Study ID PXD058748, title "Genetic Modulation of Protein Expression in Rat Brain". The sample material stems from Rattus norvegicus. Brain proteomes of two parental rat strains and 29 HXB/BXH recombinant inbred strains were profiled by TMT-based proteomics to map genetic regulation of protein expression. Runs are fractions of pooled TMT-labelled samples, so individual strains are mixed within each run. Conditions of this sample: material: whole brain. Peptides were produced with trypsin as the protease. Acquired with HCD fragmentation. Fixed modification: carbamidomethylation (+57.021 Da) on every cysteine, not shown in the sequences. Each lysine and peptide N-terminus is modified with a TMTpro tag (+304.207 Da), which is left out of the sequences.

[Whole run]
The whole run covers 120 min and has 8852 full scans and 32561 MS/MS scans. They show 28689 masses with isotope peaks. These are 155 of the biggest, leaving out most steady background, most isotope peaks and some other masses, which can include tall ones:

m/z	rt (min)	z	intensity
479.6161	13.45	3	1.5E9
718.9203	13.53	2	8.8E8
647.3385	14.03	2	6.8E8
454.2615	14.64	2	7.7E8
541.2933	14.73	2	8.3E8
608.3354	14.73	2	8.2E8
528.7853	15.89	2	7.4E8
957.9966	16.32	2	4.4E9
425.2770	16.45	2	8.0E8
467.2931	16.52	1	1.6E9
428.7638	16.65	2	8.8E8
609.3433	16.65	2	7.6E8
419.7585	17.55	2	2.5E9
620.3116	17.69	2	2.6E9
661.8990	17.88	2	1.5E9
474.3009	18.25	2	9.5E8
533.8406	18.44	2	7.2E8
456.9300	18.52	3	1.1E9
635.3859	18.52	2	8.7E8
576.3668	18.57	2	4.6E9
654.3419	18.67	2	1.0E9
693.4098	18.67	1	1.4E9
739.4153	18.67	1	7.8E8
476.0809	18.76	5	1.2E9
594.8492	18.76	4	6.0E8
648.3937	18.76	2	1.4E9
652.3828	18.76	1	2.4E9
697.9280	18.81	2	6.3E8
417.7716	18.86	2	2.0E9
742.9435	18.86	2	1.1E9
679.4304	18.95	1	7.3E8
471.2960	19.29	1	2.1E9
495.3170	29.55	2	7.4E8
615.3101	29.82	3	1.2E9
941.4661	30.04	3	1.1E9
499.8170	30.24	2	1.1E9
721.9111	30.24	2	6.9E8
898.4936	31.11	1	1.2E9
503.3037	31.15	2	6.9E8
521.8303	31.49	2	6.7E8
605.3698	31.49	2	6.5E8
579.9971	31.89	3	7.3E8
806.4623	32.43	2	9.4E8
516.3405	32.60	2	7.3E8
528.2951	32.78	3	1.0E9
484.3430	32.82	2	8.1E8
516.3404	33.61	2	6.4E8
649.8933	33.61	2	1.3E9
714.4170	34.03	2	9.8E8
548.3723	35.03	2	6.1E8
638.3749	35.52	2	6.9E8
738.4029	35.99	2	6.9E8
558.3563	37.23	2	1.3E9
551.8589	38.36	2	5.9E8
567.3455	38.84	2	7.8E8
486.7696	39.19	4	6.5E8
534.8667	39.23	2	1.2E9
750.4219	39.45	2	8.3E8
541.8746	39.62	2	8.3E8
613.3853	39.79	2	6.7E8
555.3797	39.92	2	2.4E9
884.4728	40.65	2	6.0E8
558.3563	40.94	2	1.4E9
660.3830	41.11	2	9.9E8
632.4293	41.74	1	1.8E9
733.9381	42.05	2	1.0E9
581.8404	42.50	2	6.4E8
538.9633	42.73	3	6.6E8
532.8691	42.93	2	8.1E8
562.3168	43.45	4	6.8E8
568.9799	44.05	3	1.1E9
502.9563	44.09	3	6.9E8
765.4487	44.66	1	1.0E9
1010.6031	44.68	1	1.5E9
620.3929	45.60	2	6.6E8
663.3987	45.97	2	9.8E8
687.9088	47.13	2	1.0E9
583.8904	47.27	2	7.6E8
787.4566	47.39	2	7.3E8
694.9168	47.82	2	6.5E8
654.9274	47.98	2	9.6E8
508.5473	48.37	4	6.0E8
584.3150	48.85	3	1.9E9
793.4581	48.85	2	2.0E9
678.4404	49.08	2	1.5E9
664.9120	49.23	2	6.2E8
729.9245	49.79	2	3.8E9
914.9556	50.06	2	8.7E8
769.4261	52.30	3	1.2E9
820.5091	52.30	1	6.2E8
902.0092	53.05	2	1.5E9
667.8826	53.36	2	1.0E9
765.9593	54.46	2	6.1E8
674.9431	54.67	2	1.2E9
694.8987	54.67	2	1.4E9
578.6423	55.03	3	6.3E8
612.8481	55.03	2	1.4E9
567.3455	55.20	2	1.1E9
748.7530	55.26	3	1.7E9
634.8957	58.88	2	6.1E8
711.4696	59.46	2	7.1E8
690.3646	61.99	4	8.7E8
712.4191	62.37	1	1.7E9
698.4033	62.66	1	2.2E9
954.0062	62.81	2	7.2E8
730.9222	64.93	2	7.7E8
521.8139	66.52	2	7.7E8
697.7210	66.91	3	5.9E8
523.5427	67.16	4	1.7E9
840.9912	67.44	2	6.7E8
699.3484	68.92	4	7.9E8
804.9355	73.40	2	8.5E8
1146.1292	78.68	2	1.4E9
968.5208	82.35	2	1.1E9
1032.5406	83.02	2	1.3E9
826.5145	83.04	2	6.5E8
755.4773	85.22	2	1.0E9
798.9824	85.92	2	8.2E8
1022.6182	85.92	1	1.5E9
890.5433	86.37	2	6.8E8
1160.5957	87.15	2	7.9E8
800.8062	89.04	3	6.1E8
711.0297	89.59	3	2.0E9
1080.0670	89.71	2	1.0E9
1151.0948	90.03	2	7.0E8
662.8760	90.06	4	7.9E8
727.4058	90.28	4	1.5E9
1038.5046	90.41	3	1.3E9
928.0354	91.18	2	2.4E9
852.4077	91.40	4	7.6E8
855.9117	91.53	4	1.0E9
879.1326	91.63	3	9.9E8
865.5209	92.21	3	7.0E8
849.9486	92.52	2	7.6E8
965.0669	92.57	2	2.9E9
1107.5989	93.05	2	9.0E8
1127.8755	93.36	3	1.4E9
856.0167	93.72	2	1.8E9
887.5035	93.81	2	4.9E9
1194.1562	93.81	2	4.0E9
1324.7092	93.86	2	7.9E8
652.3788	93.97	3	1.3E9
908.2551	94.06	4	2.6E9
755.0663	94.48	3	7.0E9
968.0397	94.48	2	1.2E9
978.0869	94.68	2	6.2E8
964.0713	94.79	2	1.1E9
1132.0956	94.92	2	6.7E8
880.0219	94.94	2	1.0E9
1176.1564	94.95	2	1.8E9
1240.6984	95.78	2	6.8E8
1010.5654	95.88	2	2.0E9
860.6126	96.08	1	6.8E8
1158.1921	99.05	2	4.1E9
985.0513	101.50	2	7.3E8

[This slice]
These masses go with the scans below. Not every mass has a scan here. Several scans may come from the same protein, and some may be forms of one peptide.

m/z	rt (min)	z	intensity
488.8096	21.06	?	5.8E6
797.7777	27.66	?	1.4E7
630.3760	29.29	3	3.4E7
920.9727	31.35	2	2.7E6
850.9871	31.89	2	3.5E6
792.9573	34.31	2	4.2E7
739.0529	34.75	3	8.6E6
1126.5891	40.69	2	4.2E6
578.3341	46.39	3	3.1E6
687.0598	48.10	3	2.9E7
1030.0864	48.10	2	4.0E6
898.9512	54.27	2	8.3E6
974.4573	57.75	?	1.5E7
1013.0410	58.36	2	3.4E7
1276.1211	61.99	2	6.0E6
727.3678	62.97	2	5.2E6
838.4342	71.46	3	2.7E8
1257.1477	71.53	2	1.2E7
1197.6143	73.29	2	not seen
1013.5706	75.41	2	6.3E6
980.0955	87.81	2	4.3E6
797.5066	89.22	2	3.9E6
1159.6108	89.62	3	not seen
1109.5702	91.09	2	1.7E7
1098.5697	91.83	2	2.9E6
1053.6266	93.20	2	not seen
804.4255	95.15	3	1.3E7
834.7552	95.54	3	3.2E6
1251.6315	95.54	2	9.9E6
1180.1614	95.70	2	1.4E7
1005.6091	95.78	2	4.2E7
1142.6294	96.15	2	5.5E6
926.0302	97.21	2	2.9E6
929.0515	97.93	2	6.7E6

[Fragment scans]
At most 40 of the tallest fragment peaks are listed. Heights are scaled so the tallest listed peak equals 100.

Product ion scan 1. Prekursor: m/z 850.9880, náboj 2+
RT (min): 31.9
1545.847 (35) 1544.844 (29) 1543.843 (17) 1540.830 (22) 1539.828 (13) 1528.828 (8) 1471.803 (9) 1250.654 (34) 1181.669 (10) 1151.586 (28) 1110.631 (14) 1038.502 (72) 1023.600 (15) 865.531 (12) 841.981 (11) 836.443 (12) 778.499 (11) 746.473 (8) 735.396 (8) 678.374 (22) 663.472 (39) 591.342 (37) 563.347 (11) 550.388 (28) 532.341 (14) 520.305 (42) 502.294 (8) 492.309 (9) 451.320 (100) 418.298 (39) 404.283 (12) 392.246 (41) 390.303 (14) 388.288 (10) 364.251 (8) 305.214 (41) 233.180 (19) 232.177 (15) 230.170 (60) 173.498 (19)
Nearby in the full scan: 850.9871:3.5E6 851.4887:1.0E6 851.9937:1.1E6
Explained peaks:
ion	m/z
y1	451.32
y2	550.39
y3	663.47
y4	778.50
y5	865.53
y7	1023.60
y8	1110.63
y9	1181.67
b1	392.25
b2	520.31
b3	591.34
b4	678.37
b5	735.40
b6	836.44
b8	1038.50
b9	1151.59
b10	1250.65
b2-18	502.29
a1	364.25
a2	492.31
a3	563.35
prec-18^2	841.98
intact tag	305.21
Match: SQASGTSDLVK
Probability correct: 0.99
Alternatives: none found

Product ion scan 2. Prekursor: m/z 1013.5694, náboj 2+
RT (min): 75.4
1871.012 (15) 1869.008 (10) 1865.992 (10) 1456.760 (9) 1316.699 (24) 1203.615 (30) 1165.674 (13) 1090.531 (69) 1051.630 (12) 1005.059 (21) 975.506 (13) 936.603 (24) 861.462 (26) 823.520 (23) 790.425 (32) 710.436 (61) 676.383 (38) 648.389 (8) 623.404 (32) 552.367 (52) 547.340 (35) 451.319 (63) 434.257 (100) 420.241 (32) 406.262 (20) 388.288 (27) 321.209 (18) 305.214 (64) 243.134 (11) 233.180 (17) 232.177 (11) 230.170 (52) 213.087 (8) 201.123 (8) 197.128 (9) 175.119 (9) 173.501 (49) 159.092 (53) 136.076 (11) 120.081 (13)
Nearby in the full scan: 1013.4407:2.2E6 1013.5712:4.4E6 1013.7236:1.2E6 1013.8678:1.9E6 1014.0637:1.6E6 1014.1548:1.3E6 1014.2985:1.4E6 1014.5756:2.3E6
Explained peaks:
ion	m/z
y1	451.32
y2	552.37
y3	623.40
y4	710.44
y5	823.52
y6	936.60
y7	1051.63
y8	1165.67
b1	434.26
b2	547.34
b3	676.38
b4	790.43
b5	861.46
b6	975.51
b7	1090.53
b8	1203.62
b9	1316.70
b11-18	1456.76
a1	406.26
a3	648.39
prec-17^2	1005.06
LS internal	201.12
LE internal	243.13
intact tag	305.21
Match: ELENANDLLSATK
Probability correct: 0.99
Alternatives: none found

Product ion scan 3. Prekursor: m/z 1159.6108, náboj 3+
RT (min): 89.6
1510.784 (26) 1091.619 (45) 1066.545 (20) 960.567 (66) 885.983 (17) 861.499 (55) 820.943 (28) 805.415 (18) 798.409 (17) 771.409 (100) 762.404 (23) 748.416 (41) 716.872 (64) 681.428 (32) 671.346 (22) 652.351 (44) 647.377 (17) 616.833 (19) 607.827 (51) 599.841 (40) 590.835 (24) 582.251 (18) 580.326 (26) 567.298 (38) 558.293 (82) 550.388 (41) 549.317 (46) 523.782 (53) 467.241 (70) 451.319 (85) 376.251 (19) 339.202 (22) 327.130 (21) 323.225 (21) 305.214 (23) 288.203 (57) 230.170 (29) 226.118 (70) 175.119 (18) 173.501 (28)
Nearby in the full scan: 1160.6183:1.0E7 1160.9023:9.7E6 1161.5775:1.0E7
Explained peaks:
ion	m/z
y1	175.12
y2	288.20
y7	798.41
y14	1510.78
b3	580.33
b5	748.42
b6	861.50
b7	960.57
b8^2	549.32
b9^2	599.84
b12^2	771.41
b13^2	820.94
b9-18^2	590.84
b10-18^2	647.38
b12-18^2	762.40
PQL internal	339.20
intact tag	305.21
Match: TSSPALVHTLDDVPSAAPQLSLSSPNPSDIR
Probability correct: 0.90
Alternatives: none found

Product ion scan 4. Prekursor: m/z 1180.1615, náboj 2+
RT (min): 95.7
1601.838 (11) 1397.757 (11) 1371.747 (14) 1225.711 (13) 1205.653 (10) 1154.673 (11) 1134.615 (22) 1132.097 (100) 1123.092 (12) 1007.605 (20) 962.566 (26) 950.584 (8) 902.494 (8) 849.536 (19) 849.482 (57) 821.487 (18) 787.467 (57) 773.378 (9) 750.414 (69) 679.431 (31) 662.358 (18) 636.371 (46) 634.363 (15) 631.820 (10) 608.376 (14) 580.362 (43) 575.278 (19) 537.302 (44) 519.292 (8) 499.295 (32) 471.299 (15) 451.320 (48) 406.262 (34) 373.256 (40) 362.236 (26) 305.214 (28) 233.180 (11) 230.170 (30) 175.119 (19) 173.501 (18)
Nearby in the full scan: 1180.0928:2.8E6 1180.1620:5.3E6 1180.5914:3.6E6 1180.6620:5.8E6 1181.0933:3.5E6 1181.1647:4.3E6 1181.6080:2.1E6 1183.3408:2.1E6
Explained peaks:
ion	m/z
y1	451.32
y2	580.36
y3	679.43
y5	849.54
y6	950.58
y7	1007.61
y8	1154.67
y9	1225.71
y11	1397.76
b1	406.26
b2	537.30
b3	636.37
b4	750.41
b5	849.48
b6	962.57
b8	1134.62
b9	1205.65
y10-17^2	662.36
b2-18	519.29
a3	608.38
a5	821.49
intact tag	305.21
Match: TMVNVLGDAFGTGIVEK
Probability correct: 0.99
Alternatives: none found

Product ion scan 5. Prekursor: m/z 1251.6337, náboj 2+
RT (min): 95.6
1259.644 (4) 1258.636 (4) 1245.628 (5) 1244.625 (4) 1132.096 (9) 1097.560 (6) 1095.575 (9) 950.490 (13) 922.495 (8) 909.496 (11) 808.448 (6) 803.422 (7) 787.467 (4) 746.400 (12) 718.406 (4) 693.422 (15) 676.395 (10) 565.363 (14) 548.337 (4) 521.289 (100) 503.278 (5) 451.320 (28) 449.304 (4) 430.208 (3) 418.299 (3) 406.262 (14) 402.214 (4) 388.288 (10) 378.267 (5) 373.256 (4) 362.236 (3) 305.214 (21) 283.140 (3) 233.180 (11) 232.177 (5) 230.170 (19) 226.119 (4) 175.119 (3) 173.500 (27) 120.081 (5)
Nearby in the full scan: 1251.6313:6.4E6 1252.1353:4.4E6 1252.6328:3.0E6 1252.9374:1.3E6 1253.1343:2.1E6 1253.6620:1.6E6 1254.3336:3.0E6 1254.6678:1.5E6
Explained peaks:
ion	m/z
y1	451.32
y2	565.36
y3	693.42
y4	808.45
y5	909.50
y6	1095.58
y7	1258.64
b1	406.26
b2	521.29
b4	746.40
b5	803.42
b6	950.49
b7	1097.56
b8	1244.63
y2-17	548.34
y3-17	676.40
b2-18	503.28
a1	378.27
a4	718.41
a6	922.50
PQ internal	226.12
PQG internal	283.14
PQGF internal	430.21
F immonium	120.08
intact tag	305.21
b8 M+1	1245.63
y7 M+1	1259.64
Match: TDPQGFFFYWTDQNK
Probability correct: 0.99
Alternatives: none found

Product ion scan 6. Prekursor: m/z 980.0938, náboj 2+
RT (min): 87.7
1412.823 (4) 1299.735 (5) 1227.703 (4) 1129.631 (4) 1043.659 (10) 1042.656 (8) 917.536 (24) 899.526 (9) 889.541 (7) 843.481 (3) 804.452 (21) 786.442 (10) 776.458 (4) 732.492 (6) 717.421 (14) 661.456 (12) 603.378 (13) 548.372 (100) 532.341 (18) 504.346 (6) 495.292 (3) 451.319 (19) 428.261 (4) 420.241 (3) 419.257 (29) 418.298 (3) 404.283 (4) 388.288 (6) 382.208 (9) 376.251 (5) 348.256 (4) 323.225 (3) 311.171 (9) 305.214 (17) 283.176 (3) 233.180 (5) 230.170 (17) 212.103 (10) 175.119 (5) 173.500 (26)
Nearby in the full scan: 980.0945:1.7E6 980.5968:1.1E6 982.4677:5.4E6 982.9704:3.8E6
Explained peaks:
ion	m/z
y1	451.32
y2	548.37
y3	661.46
y4	732.49
y7	1042.66
b1	419.26
b2	532.34
b3	603.38
b4	717.42
b5	804.45
b6	917.54
b9	1227.70
b5-18	786.44
b6-18	899.53
a2	504.35
a5	776.46
a6	889.54
PN internal	212.10
PNV internal	311.17
PNVA internal	382.21
PNVAL internal	495.29
intact tag	305.21
y7 M+1	1043.66
Match: NIANSLPNVALPK
Probability correct: 0.99
Alternatives: none found

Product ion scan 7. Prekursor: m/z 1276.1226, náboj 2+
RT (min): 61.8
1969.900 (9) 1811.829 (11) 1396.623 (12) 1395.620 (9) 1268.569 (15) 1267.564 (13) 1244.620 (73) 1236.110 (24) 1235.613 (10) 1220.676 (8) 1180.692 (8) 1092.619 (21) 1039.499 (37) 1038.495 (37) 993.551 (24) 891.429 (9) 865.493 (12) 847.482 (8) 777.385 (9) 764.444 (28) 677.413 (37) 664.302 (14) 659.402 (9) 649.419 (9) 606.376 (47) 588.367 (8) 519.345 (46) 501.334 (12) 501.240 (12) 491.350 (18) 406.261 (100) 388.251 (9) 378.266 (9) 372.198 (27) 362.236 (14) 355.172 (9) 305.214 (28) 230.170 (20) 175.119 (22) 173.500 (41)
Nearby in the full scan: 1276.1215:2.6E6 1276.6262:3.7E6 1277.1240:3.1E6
Explained peaks:
ion	m/z
y1	175.12
b1	406.26
b2	519.35
b3	606.38
b4	677.41
b5	764.44
b6	865.49
b7	993.55
b8	1092.62
b9	1220.68
y3-64	372.20
y4-64	501.24
y5-64	664.30
y6-64	777.39
y7-64	891.43
y8-64	1038.50
y11-64	1267.56
y12-64	1395.62
b2-18	501.33
b3-18	588.37
b4-18	659.40
b6-18	847.48
a1	378.27
a2	491.35
a4	649.42
intact tag	305.21
y8-64 M+1	1039.50
y11-64 M+1	1268.57
y12-64 M+1	1396.62
Match: TISASTQVQGGDFNLYENM(ox)R
Probability correct: 0.99
Alternatives: none found

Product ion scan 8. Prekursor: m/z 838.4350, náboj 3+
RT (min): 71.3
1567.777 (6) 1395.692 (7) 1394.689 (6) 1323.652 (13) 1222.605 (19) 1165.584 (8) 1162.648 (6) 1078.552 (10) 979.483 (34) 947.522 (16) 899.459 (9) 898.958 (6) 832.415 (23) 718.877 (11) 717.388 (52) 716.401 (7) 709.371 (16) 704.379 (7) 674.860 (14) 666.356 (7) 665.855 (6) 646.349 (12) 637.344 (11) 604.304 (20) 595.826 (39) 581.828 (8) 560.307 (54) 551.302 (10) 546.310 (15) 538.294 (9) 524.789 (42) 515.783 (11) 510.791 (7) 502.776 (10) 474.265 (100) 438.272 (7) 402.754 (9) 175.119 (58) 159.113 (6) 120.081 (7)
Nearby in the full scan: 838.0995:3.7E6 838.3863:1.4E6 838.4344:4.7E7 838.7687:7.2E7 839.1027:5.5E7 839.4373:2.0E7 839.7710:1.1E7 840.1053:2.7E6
Explained peaks:
ion	m/z
y1	175.12
y5	604.30
y6	717.39
y7	832.42
y8	979.48
y9	1078.55
y10	1165.58
y11	1222.61
y12	1323.65
y13	1394.69
b7	947.52
b7^2	474.27
b8^2	524.79
b9^2	560.31
b10^2	595.83
b11^2	646.35
b12^2	674.86
b16^2	898.96
b5-17	716.40
b8-18^2	515.78
b9-18^2	551.30
b11-18^2	637.34
b12-18^2	665.86
b13-18^2	709.37
F immonium	120.08
b12-18^2 M+1	666.36
b16^2 M+1	899.46
y13 M+1	1395.69
Match: RGTGGVDTAATGSVFDISNLDR
Probability correct: 0.99
Alternatives: none found

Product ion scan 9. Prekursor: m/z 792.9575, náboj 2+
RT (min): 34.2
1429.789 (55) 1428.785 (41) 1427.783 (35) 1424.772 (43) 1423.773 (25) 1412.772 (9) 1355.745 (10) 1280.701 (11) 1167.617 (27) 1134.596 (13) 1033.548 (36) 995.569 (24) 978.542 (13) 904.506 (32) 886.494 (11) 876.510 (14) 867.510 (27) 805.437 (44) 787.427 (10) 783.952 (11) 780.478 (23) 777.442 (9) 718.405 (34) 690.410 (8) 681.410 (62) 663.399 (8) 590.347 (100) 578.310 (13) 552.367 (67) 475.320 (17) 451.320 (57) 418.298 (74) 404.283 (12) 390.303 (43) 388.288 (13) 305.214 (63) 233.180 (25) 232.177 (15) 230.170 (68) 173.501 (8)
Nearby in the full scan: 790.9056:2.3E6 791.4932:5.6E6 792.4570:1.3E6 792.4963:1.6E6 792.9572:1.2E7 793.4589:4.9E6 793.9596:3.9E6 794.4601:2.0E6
Explained peaks:
ion	m/z
y1	451.32
y2	552.37
y3	681.41
y4	780.48
y5	867.51
y6	995.57
y8	1167.62
b1	418.30
b2	475.32
b3	590.35
b4	718.41
b5	805.44
b6	904.51
b7	1033.55
b8	1134.60
y3-18	663.40
y6-17	978.54
b5-18	787.43
b6-18	886.49
a1	390.30
a4	690.41
a5	777.44
a6	876.51
prec-18^2	783.95
intact tag	305.21
Match: LGDQSVETK
Probability correct: 0.99
Alternatives: none found

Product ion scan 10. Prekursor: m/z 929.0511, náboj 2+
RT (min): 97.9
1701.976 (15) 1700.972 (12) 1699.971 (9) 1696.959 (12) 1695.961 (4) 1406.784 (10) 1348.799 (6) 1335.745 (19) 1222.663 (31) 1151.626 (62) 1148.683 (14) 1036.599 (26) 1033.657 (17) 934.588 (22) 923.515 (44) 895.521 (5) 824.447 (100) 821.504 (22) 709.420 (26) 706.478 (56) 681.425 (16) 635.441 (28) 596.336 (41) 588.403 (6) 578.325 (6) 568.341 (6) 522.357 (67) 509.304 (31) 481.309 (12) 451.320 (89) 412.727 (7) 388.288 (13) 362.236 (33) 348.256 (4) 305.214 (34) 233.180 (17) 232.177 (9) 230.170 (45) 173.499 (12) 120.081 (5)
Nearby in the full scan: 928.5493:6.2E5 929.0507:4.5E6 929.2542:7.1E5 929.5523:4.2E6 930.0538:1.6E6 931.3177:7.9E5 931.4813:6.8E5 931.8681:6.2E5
Explained peaks:
ion	m/z
y1	451.32
y2	522.36
y3	635.44
y4	706.48
y5	821.50
y6	934.59
y7	1033.66
y8	1148.68
y10	1348.80
b1	362.24
b2	509.30
b3	596.34
b4	709.42
b5	824.45
b6	923.52
b7	1036.60
b8	1151.63
b9	1222.66
b10	1335.75
b11	1406.78
b3-18	578.33
a2	481.31
a3	568.34
a4	681.43
a6	895.52
F immonium	120.08
intact tag	305.21
Match: GFSIDVLDALAK
Probability correct: 0.99
Alternatives: none found

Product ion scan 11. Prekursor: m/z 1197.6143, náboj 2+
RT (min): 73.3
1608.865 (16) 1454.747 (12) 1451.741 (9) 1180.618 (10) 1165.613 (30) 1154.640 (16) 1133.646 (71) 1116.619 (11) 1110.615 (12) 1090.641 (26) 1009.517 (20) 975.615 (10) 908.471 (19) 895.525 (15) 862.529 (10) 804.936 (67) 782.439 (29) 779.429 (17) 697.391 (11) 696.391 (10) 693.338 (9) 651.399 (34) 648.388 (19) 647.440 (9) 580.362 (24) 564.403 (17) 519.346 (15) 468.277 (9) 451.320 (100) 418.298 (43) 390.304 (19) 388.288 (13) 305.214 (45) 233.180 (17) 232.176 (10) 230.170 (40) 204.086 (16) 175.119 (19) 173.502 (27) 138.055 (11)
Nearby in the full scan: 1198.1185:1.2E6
Explained peaks:
ion	m/z
y1	451.32
y2	580.36
y3	651.40
y4	782.44
y5	895.53
y7	1110.62
b1	418.30
b2	519.35
b3	648.39
b4	779.43
b5	908.47
b6	1009.52
a1	390.30
prec-64^2	1165.61
intact tag	305.21
Match: LTEMETM(ox)QSQLMAEK
Probability correct: 0.99
Alternatives: none found

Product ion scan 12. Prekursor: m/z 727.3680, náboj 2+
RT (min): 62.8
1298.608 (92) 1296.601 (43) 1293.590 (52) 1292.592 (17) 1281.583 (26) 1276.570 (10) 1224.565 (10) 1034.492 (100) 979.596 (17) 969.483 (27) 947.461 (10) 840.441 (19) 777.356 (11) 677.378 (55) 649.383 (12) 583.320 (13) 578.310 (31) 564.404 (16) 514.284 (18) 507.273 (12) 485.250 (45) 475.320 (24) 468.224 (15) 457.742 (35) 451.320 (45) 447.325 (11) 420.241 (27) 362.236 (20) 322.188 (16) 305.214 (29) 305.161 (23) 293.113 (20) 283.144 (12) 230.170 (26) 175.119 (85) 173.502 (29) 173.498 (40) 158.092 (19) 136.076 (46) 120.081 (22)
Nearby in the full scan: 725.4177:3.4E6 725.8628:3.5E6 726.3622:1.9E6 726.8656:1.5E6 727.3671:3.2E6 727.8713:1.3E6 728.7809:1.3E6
Explained peaks:
ion	m/z
y1	175.12
y2	322.19
y3	485.25
y5	777.36
y7	947.46
y8	1034.49
b1	420.24
b2	507.27
b3	578.31
b4	677.38
b5	840.44
b6	969.48
y1-17	158.09
y2-17	305.16
y3-17	468.22
a4	649.38
YE internal	293.11
F immonium	120.08
Y immonium	136.08
intact tag	305.21
Match: DSAVYEYFR
Probability correct: 0.99
Alternatives: none found

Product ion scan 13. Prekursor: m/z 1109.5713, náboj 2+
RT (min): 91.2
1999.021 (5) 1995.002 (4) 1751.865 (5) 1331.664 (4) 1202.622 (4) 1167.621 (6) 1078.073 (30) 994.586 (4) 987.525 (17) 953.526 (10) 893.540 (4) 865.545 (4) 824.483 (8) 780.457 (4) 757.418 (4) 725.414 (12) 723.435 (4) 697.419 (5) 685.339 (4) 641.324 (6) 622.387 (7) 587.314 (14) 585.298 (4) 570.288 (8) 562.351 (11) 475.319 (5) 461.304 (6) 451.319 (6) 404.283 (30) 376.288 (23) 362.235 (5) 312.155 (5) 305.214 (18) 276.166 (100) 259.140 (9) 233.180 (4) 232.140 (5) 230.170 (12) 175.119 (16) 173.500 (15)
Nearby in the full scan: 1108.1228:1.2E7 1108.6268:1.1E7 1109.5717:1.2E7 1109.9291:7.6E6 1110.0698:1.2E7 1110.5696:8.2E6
Explained peaks:
ion	m/z
y1	175.12
y2	276.17
y5	587.31
y7	757.42
b1	404.28
b2	461.30
b3	562.35
b4	725.41
b5	824.48
b6	953.53
b8	1167.62
y2-17	259.14
y5-17	570.29
y9-64	987.53
a1	376.29
a4	697.42
PVD internal	312.16
intact tag	305.21
Match: VGTYVEVDM(ox)FGLPVDTR
Probability correct: 0.99
Alternatives: none found

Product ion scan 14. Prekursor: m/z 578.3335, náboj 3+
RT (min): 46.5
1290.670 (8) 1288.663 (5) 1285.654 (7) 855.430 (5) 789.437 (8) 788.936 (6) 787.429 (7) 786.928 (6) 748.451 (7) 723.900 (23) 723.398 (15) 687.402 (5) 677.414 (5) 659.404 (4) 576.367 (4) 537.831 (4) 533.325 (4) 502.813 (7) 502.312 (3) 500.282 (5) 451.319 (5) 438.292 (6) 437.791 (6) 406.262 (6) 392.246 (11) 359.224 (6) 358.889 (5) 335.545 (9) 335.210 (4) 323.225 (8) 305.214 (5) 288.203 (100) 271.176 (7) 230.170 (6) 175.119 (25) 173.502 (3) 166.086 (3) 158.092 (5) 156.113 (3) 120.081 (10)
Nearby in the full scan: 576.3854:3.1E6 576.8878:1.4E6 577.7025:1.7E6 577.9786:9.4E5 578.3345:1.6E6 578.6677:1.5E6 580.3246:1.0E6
Explained peaks:
ion	m/z
y1	175.12
y2	288.20
y4	500.28
b1	406.26
b3	576.37
b4	677.41
b5	748.45
b11^2	723.40
y1-17	158.09
y2-17	271.18
y7-17	855.43
b4-18	659.40
intact tag	305.21
b11^2 M+1	723.90
Match: TLGTAISERPDLR
Probability correct: 0.99
Alternatives: none found

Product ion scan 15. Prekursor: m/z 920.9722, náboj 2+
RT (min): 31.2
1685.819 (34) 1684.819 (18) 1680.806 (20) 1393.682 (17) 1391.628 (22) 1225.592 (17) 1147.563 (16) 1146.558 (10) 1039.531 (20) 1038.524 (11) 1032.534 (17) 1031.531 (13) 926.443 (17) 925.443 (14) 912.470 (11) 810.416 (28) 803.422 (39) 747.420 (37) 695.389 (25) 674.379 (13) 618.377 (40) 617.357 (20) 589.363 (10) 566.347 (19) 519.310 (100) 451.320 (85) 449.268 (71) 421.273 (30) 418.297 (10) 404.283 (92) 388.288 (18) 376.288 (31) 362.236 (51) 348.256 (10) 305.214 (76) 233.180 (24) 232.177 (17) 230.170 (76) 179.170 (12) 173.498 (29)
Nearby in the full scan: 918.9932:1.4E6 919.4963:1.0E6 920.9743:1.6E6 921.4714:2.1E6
Explained peaks:
ion	m/z
y1	451.32
y2	566.35
y3	695.39
y4	810.42
y5	925.44
y6	1038.52
b1	362.24
b2	449.27
b4	617.36
b5	674.38
b6	803.42
b8	1031.53
b9	1146.56
a2	421.27
a4	589.36
prec-17^2	912.47
intact tag	305.21
y5 M+1	926.44
b8 M+1	1032.53
Match: GSPAGEIDDEDK
Probability correct: 0.99
Alternatives: none found

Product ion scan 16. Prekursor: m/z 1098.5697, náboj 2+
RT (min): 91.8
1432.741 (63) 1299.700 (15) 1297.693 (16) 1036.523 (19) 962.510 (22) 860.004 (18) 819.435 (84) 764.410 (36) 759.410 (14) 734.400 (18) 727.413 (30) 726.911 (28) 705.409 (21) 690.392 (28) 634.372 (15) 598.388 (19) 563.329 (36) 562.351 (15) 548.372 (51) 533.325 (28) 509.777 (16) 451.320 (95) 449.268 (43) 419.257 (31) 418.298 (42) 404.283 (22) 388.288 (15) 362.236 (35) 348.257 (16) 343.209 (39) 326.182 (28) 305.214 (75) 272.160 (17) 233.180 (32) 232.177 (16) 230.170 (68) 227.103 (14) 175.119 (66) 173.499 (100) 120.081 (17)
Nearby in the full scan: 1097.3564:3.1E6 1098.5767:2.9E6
Explained peaks:
ion	m/z
y1	175.12
y3	343.21
y6	690.39
y7	819.44
y13	1432.74
b1	362.24
b2	449.27
b3	562.35
b5	764.41
b8	1036.52
y3-17	326.18
F immonium	120.08
intact tag	305.21
Match: GSISDGTNILDEVTFPAR
Probability correct: 0.90
Alternatives: none found

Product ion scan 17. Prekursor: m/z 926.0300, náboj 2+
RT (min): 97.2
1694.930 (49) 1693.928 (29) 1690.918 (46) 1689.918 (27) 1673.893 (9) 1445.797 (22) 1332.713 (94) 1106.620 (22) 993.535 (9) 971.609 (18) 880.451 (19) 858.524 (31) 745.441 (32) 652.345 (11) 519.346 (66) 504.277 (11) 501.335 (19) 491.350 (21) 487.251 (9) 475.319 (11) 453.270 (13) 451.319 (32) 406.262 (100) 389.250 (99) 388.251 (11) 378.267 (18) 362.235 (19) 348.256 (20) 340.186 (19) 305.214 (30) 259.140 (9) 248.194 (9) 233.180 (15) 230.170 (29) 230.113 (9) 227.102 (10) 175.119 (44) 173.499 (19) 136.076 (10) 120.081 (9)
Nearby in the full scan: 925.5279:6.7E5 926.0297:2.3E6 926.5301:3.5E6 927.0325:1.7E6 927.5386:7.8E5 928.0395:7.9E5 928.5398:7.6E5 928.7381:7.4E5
Explained peaks:
ion	m/z
y1	175.12
y3	389.25
y4	504.28
y7	880.45
y8	993.54
y9	1106.62
y11	1332.71
y12	1445.80
b1	406.26
b2	519.35
b4	745.44
b5	858.52
b6	971.61
y2-17	259.14
y4-17	487.25
b2-18	501.34
a1	378.27
a2	491.35
PE internal	227.10
TQ internal	230.11
LPE internal	340.19
LPEL internal	453.27
F immonium	120.08
intact tag	305.21
Match: TLPELITQFDLTR
Probability correct: 0.99
Alternatives: none found

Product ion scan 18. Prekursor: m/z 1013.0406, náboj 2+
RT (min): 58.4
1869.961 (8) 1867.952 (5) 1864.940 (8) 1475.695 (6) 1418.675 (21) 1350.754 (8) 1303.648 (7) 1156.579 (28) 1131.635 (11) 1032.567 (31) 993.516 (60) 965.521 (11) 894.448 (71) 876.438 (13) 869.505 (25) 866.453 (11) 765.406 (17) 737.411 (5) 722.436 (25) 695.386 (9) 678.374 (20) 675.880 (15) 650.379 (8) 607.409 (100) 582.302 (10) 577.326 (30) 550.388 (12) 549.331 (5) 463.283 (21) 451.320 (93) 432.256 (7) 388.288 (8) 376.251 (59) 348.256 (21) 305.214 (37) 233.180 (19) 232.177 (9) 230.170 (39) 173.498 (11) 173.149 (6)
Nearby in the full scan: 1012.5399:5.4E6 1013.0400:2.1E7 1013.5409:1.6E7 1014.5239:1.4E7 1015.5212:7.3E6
Explained peaks:
ion	m/z
y1	451.32
y2	550.39
y3	607.41
y4	722.44
y5	869.51
y6	1032.57
y7	1131.64
b1	376.25
b2	463.28
b3	577.33
b4	678.37
b5	765.41
b6	894.45
b7	993.52
b8	1156.58
b9	1303.65
b10	1418.68
b11	1475.70
b6-18	876.44
a1	348.26
a3	549.33
a4	650.38
a5	737.41
a6	866.45
a7	965.52
intact tag	305.21
Match: ASNTSEVYFDGVK
Probability correct: 0.99
Alternatives: none found

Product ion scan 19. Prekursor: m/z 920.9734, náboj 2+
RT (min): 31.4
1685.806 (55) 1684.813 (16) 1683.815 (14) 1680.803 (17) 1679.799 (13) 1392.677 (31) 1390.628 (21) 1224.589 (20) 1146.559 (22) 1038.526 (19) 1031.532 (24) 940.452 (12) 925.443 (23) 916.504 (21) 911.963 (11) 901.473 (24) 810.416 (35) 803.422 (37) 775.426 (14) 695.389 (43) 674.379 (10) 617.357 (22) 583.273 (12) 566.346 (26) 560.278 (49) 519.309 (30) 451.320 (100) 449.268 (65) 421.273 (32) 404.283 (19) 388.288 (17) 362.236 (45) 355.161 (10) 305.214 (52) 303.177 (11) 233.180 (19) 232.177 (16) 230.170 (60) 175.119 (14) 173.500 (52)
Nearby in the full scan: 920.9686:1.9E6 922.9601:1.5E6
The same precursor as scan 15 and at about the same time. Recurring here: scan 15's b8, b9, y1, y2, y3, y4, y5 and y6.
Explained peaks:
ion	m/z
y1	451.32
y2	566.35
y3	695.39
y4	810.42
y5	925.44
y6	1038.53
y8	1224.59
y10	1392.68
b1	362.24
b2	449.27
b4	617.36
b5	674.38
b6	803.42
b7	916.50
b8	1031.53
b9	1146.56
b11	1390.63
a2	421.27
a6	775.43
prec-18^2	911.96
PAGE internal	355.16
PAGEID internal	583.27
intact tag	305.21
Match: GSPAGEIDDEDK
Probability correct: 0.99
Alternatives: none found

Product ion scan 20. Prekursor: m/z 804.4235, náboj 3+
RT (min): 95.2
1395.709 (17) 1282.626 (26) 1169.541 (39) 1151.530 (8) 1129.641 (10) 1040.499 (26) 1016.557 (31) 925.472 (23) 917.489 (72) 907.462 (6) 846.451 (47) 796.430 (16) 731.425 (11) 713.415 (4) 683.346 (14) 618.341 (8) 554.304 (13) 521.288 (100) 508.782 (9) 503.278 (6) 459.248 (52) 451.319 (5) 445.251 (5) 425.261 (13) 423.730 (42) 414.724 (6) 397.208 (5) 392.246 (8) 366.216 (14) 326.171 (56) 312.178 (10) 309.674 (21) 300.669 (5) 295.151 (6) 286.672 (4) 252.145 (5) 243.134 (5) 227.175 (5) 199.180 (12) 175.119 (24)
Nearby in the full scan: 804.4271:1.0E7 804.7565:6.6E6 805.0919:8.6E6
Explained peaks:
ion	m/z
y1	175.12
y2	312.18
y3	425.26
y4	554.30
y5	683.35
y6	796.43
y7	925.47
y8	1040.50
y9	1169.54
y10	1282.63
y11	1395.71
b1	392.25
b2	521.29
b3	618.34
b4	731.43
b5	846.45
b6	917.49
b7	1016.56
b8	1129.64
y2-17	295.15
y7-18	907.46
y9-18	1151.53
b2-18	503.28
b4-18	713.42
LI-28 internal	199.18
LI internal	227.18
IE internal	243.13
PLD internal	326.17
PLDA internal	397.21
Match: SEPLDAVLIEDELEELHR
Probability correct: 0.99
Alternatives: none found

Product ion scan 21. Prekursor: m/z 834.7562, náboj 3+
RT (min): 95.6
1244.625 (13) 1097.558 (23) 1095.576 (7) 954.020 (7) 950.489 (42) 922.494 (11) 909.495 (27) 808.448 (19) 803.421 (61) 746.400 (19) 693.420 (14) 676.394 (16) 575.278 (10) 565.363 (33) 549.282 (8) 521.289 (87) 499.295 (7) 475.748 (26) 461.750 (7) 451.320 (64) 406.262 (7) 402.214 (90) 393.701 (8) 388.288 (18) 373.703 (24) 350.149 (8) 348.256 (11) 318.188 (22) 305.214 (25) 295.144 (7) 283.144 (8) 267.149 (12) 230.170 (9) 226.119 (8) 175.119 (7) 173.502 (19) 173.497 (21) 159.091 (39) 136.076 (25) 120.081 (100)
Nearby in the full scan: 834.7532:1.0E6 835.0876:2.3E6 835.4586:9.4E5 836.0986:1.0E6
The same neutral mass as scan 5, at another charge and at about the same time. Shared peaks include scan 5's b7, b8, y1, y2, y3, y4, y5 and y6.
Explained peaks:
ion	m/z
y1	451.32
y2	565.36
y3	693.42
y4	808.45
y5	909.50
y6	1095.58
b1	406.26
b2	521.29
b4	746.40
b5	803.42
b6	950.49
b7	1097.56
b8	1244.63
y3-17	676.39
a6	922.49
PQ internal	226.12
FF-28 internal	267.15
FF internal	295.14
YW internal	350.15
F immonium	120.08
Y immonium	136.08
W immonium	159.09
intact tag	305.21
Match: TDPQGFFFYWTDQNK
Probability correct: 0.99
Alternatives: none found

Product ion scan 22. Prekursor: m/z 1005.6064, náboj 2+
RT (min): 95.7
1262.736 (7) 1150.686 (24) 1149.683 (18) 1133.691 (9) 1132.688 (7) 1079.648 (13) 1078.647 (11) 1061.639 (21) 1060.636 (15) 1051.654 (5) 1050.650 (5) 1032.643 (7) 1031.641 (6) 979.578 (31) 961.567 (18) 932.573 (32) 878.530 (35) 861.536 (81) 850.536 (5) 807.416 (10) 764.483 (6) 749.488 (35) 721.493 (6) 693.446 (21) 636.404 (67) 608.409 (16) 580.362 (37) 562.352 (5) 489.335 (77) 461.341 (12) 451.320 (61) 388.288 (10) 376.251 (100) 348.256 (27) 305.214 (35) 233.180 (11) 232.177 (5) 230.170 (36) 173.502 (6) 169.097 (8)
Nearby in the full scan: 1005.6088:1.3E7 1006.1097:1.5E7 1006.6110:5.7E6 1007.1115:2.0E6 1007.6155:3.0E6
Explained peaks:
ion	m/z
y1	451.32
y2	580.36
y3	693.45
y4	764.48
y5	861.54
y6	932.57
y7	1031.64
y8	1132.69
b1	376.25
b2	489.34
b3	636.40
b4	749.49
b5	878.53
b6	979.58
b7	1078.65
b8	1149.68
y2-18	562.35
b6-18	961.57
b7-18	1060.64
a1	348.26
a2	461.34
a3	608.41
a4	721.49
a5	850.54
a7	1050.65
AP internal	169.10
intact tag	305.21
y7 M+1	1032.64
a7 M+1	1051.65
b7 M+1	1079.65
y8 M+1	1133.69
b8 M+1	1150.69
Match: ALFLETVAPAIEK
Probability correct: 0.99
Alternatives: none found

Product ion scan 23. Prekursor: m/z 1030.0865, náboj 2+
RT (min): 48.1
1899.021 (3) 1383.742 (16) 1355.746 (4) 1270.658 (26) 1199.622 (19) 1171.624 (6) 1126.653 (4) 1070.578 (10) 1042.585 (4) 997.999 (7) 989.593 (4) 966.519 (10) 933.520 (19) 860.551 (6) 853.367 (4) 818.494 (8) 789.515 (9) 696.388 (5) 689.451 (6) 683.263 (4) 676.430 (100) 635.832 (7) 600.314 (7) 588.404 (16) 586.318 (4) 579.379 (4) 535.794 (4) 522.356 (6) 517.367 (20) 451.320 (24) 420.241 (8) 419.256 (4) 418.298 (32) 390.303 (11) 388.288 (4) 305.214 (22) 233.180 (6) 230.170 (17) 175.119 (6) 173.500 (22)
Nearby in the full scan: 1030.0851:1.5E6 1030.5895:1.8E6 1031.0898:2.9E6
Explained peaks:
ion	m/z
y1	451.32
y2	522.36
y3	579.38
y4	676.43
y5	789.52
y6	860.55
y7	989.59
y8	1126.65
b1	418.30
b2	517.37
b3	588.40
b4	689.45
b5	818.49
b6	933.52
b7	1070.58
b7^2	535.79
b8	1199.62
b8^2	600.31
b9	1270.66
b9^2	635.83
b10	1383.74
a1	390.30
a7	1042.59
a8	1171.62
a10	1355.75
intact tag	305.21
Match: IVATEDHEALPGAK
Probability correct: 0.99
Alternatives: none found

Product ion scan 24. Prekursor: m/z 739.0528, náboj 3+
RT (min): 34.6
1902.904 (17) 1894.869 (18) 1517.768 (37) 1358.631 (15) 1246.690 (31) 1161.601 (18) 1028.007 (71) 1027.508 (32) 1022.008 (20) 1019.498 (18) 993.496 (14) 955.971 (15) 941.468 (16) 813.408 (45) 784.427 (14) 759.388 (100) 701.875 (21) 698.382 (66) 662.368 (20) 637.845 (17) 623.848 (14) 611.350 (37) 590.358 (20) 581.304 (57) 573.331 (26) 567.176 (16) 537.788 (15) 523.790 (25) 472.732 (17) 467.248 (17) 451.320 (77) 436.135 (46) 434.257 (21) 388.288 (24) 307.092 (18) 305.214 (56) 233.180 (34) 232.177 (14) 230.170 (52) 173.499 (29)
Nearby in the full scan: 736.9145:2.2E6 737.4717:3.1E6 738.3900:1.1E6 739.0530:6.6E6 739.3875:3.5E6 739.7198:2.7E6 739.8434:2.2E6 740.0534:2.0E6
Explained peaks:
ion	m/z
y1	451.32
y2	611.35
y3	698.38
y4	813.41
y5	941.47
b1	434.26
b2	590.36
b6^2	537.79
b7	1161.60
b7^2	581.30
b8^2	637.85
b9^2	701.88
b10	1517.77
b10^2	759.39
b2-17	573.33
b4-17	784.43
b5-17^2	472.73
intact tag	305.21
Match: ERPNCLSLQDSCK
Probability correct: 0.99
Alternatives: none found

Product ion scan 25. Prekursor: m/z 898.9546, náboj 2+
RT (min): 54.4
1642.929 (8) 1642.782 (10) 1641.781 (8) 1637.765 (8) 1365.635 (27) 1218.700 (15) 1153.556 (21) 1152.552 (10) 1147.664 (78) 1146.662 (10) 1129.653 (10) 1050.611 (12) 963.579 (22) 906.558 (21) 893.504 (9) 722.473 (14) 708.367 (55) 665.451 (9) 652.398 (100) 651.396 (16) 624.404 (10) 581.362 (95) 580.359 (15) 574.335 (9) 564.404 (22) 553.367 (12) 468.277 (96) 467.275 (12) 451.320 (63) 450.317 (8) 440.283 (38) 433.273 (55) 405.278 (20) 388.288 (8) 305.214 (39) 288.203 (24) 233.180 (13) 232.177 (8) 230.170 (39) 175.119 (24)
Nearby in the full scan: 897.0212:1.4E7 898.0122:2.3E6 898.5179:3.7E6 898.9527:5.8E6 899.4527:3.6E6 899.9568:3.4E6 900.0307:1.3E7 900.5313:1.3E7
Explained peaks:
ion	m/z
y1	175.12
y2	288.20
y6	708.37
y10	1152.55
b1	433.27
a1	405.28
intact tag	305.21
Match: QPDTEVDGFSELR
Probability correct: 0.90
Alternatives: none found

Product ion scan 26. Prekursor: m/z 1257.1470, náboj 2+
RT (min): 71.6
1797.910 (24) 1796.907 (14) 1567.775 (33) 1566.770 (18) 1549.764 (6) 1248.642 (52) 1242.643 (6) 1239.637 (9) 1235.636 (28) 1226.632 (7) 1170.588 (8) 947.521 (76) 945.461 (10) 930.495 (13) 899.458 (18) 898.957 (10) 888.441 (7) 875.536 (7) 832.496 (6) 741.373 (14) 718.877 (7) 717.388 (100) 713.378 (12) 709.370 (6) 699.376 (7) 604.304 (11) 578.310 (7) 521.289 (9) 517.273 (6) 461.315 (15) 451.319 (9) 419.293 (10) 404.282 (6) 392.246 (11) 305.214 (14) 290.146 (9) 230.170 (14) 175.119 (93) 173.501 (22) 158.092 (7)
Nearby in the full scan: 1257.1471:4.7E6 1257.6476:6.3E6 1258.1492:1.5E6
The same neutral mass as scan 8, in a different charge state and at about the same time. Shared peaks include that scan's b7, b16^2, y1, y5 and y6.
Explained peaks:
ion	m/z
y1	175.12
y2	290.15
y4	517.27
y5	604.30
y6	717.39
y15	1566.77
b1	461.32
b6	832.50
b7	947.52
b16	1796.91
b16^2	898.96
y1-17	158.09
y6-18	699.38
b7-17	930.50
b13-18^2	709.37
prec-17^2	1248.64
intact tag	305.21
b16^2 M+1	899.46
y15 M+1	1567.78
b16 M+1	1797.91
Match: RGTGGVDTAATGSVFDISNLDR
Probability correct: 0.90
Alternatives: none found

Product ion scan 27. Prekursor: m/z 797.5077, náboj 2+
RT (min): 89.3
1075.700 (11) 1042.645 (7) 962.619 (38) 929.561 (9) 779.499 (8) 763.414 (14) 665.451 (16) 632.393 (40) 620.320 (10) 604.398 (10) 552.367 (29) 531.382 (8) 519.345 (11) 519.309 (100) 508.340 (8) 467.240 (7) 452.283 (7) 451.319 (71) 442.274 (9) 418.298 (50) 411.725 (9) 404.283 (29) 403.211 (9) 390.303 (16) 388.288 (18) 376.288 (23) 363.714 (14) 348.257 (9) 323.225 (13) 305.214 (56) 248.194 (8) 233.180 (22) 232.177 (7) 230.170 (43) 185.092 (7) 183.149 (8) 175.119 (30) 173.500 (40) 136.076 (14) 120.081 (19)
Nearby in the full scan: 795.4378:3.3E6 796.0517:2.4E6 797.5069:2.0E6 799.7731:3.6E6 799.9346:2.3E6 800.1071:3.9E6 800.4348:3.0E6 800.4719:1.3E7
Explained peaks:
ion	m/z
y1	451.32
y2	552.37
y3	665.45
y6	962.62
y7	1075.70
b1	404.28
b2	519.31
b3	632.39
b6	929.56
b7	1042.65
a1	376.29
a3	604.40
PS internal	185.09
intact tag	305.21
Match: VDIPSIITK
Probability correct: 0.99
Alternatives: none found

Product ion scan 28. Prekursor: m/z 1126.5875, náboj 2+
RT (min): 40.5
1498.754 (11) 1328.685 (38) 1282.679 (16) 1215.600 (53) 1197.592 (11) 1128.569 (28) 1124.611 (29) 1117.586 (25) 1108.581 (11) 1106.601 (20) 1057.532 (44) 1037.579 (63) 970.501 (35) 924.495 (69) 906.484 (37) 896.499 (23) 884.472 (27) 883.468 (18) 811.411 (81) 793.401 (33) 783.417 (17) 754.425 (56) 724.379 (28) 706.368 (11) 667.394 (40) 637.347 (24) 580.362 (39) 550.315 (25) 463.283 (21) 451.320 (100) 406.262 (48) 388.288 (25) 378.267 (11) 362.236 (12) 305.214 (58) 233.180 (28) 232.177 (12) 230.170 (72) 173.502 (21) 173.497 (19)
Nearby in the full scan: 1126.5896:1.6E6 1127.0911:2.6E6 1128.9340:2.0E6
Explained peaks:
ion	m/z
y1	451.32
y2	580.36
y3	667.39
y4	754.43
y5	883.47
y6	970.50
y7	1057.53
y8	1128.57
y9	1215.60
y10	1328.69
b1	406.26
b2	463.28
b3	550.32
b4	637.35
b5	724.38
b6	811.41
b7	924.50
b8	1037.58
b9	1124.61
b11	1282.68
b13	1498.75
y9-18	1197.59
b5-18	706.37
b6-18	793.40
b7-18	906.48
b9-18	1106.60
a1	378.27
a6	783.42
a7	896.50
prec-18^2	1117.59
intact tag	305.21
Match: TGSSSSILSASSESSEK
Probability correct: 0.99
Alternatives: none found

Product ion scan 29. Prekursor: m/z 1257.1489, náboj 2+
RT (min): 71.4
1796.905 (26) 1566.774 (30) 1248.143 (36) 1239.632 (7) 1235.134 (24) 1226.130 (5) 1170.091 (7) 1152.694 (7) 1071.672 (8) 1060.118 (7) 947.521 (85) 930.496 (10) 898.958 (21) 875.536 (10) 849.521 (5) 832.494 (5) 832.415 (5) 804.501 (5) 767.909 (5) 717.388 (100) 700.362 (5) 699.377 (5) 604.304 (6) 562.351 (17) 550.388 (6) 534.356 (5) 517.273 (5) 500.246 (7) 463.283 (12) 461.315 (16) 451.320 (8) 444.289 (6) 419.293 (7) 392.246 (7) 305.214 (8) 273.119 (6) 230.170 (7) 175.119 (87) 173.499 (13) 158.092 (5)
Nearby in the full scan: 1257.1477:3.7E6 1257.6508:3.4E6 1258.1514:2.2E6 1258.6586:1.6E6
The same neutral mass as scan 8, at another charge and at about the same time. Recurring here: scan 8's b7, b16^2, y1, y5, y6 and y7.
Explained peaks:
ion	m/z
y1	175.12
y4	517.27
y5	604.30
y6	717.39
y7	832.42
y15	1566.77
b1	461.32
b6	832.49
b7	947.52
b14^2	767.91
b16	1796.91
b16^2	898.96
b21^2	1170.09
y1-17	158.09
y2-17	273.12
y4-17	500.25
y6-18	699.38
y6-17	700.36
b7-17	930.50
a6	804.50
prec-18^2	1248.14
intact tag	305.21
Match: RGTGGVDTAATGSVFDISNLDR
Probability correct: 0.90
Alternatives: none found

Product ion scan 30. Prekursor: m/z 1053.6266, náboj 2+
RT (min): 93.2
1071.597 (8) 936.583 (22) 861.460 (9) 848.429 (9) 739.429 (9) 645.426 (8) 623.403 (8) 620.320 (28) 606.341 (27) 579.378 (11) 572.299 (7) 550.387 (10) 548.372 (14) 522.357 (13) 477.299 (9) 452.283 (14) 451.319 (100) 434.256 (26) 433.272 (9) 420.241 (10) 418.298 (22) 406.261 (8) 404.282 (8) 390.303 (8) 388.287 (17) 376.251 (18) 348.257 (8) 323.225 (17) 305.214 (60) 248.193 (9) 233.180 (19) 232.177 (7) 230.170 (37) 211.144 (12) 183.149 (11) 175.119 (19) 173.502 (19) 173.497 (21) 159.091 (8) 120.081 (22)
Explained peaks:
ion	m/z
y1	451.32
y2	579.38
y5	936.58
y8^2	623.40
b1	376.25
b2	477.30
b3	606.34
b6	861.46
b8	1071.60
a1	348.26
F immonium	120.08
intact tag	305.21
Match: ATEPASPLVPFLQK
Probability correct: 0.99
Alternatives: none found

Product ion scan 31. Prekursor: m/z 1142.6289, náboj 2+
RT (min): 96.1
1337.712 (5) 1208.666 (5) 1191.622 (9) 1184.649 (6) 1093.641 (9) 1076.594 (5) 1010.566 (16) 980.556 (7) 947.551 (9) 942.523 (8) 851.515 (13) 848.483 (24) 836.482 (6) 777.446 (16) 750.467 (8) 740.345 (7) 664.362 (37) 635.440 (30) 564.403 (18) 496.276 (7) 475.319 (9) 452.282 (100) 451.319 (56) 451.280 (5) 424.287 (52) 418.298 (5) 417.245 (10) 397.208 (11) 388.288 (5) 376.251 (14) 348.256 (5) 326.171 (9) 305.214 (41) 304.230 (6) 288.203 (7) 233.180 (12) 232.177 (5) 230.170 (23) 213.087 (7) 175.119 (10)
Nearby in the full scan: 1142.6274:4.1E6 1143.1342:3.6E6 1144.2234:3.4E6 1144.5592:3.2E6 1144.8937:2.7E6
Explained peaks:
ion	m/z
y1	451.32
y2	564.40
y3	635.44
y4	750.47
y5	851.52
y6	980.56
y7	1093.64
y8	1208.67
y9	1337.71
b1	452.28
b3	664.36
b4	777.45
b5	848.48
b6	947.55
b7	1076.59
b8	1191.62
a1	424.29
PD internal	213.09
PDL internal	326.17
PDLA internal	397.21
PDLAV internal	496.28
intact tag	305.21
Match: FPDLAVEDLETDALK
Probability correct: 0.99
Alternatives: none found

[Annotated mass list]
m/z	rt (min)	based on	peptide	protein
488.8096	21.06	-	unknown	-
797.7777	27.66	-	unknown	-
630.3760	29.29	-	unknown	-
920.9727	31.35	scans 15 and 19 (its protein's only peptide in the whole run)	GSPAGEIDDEDK	Pcm1 (rests on one peptide)
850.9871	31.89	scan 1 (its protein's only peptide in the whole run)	SQASGTSDLVK	Cwf19l2 (rests on one peptide)
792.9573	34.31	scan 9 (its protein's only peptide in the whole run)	LGDQSVETK	Maip1 (rests on one peptide)
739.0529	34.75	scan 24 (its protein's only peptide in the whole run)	ERPNCLSLQDSCK	Gfra1 (rests on one peptide)
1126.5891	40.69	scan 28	TGSSSSILSASSESSEK	Apc
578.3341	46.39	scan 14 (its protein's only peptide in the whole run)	TLGTAISERPDLR	Rrp12 (rests on one peptide)
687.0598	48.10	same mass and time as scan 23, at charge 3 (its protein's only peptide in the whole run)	IVATEDHEALPGAK	Nat8l (rests on one peptide)
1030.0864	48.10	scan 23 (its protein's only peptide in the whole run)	IVATEDHEALPGAK	Nat8l (rests on one peptide)
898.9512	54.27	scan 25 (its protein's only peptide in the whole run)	QPDTEVDGFSELR	Parp1 (rests on one peptide)
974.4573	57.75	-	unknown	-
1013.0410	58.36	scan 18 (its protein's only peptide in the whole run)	ASNTSEVYFDGVK	Acadvl (rests on one peptide)
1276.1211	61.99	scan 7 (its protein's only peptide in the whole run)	TISASTQVQGGDFNLYENM(ox)R	Dpysl5 (rests on one peptide)
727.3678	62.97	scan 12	DSAVYEYFR	Grid1
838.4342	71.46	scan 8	RGTGGVDTAATGSVFDISNLDR	Ckmt1
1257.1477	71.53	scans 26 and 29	RGTGGVDTAATGSVFDISNLDR	Ckmt1
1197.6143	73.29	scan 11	LTEMETM(ox)QSQLMAEK	Myh9
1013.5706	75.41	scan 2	ELENANDLLSATK	Tpr
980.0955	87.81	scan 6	NIANSLPNVALPK	Cadps2
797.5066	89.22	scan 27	VDIPSIITK	Snx14
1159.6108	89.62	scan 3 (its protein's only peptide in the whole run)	TSSPALVHTLDDVPSAAPQLSLSSPNPSDIR	Igdcc4 (rests on one peptide)
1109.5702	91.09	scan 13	VGTYVEVDM(ox)FGLPVDTR	Plcb1
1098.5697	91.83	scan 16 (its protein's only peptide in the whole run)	GSISDGTNILDEVTFPAR	Mlc1 (rests on one peptide)
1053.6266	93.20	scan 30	ATEPASPLVPFLQK	Snx14
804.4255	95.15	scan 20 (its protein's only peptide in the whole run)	SEPLDAVLIEDELEELHR	Syne2 (rests on one peptide)
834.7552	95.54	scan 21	TDPQGFFFYWTDQNK	Plcb1
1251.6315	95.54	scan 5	TDPQGFFFYWTDQNK	Plcb1
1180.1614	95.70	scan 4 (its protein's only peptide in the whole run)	TMVNVLGDAFGTGIVEK	Slc1a1 (rests on one peptide)
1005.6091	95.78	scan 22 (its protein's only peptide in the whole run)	ALFLETVAPAIEK	Mrpl41 (rests on one peptide)
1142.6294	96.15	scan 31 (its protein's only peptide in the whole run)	FPDLAVEDLETDALK	Ssh2 (rests on one peptide)
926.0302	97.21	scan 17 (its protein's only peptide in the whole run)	TLPELITQFDLTR	Ears2 (rests on one peptide)
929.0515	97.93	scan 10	GFSIDVLDALAK	Grid1

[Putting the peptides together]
- Scans 5, 13 and 21: 2 peptides of 1-phosphatidylinositol 4,5-bisphosphate phosphodiesterase beta-1 (Plcb1, P10687). These scans cover residues 45-59 and 693-709 of its 1216 residues.
- Scans 10 and 12: 2 peptides of Glutamate receptor ionotropic, delta-1 (Grid1, Q62640). These scans cover residues 465-476 and 684-692 of its 1009 residues.
- Scans 27 and 30: 2 peptides of Sorting nexin 14 (Snx14, A0A8I6AT69). These scans cover residues 211-219 and 335-348 of its 1011 residues.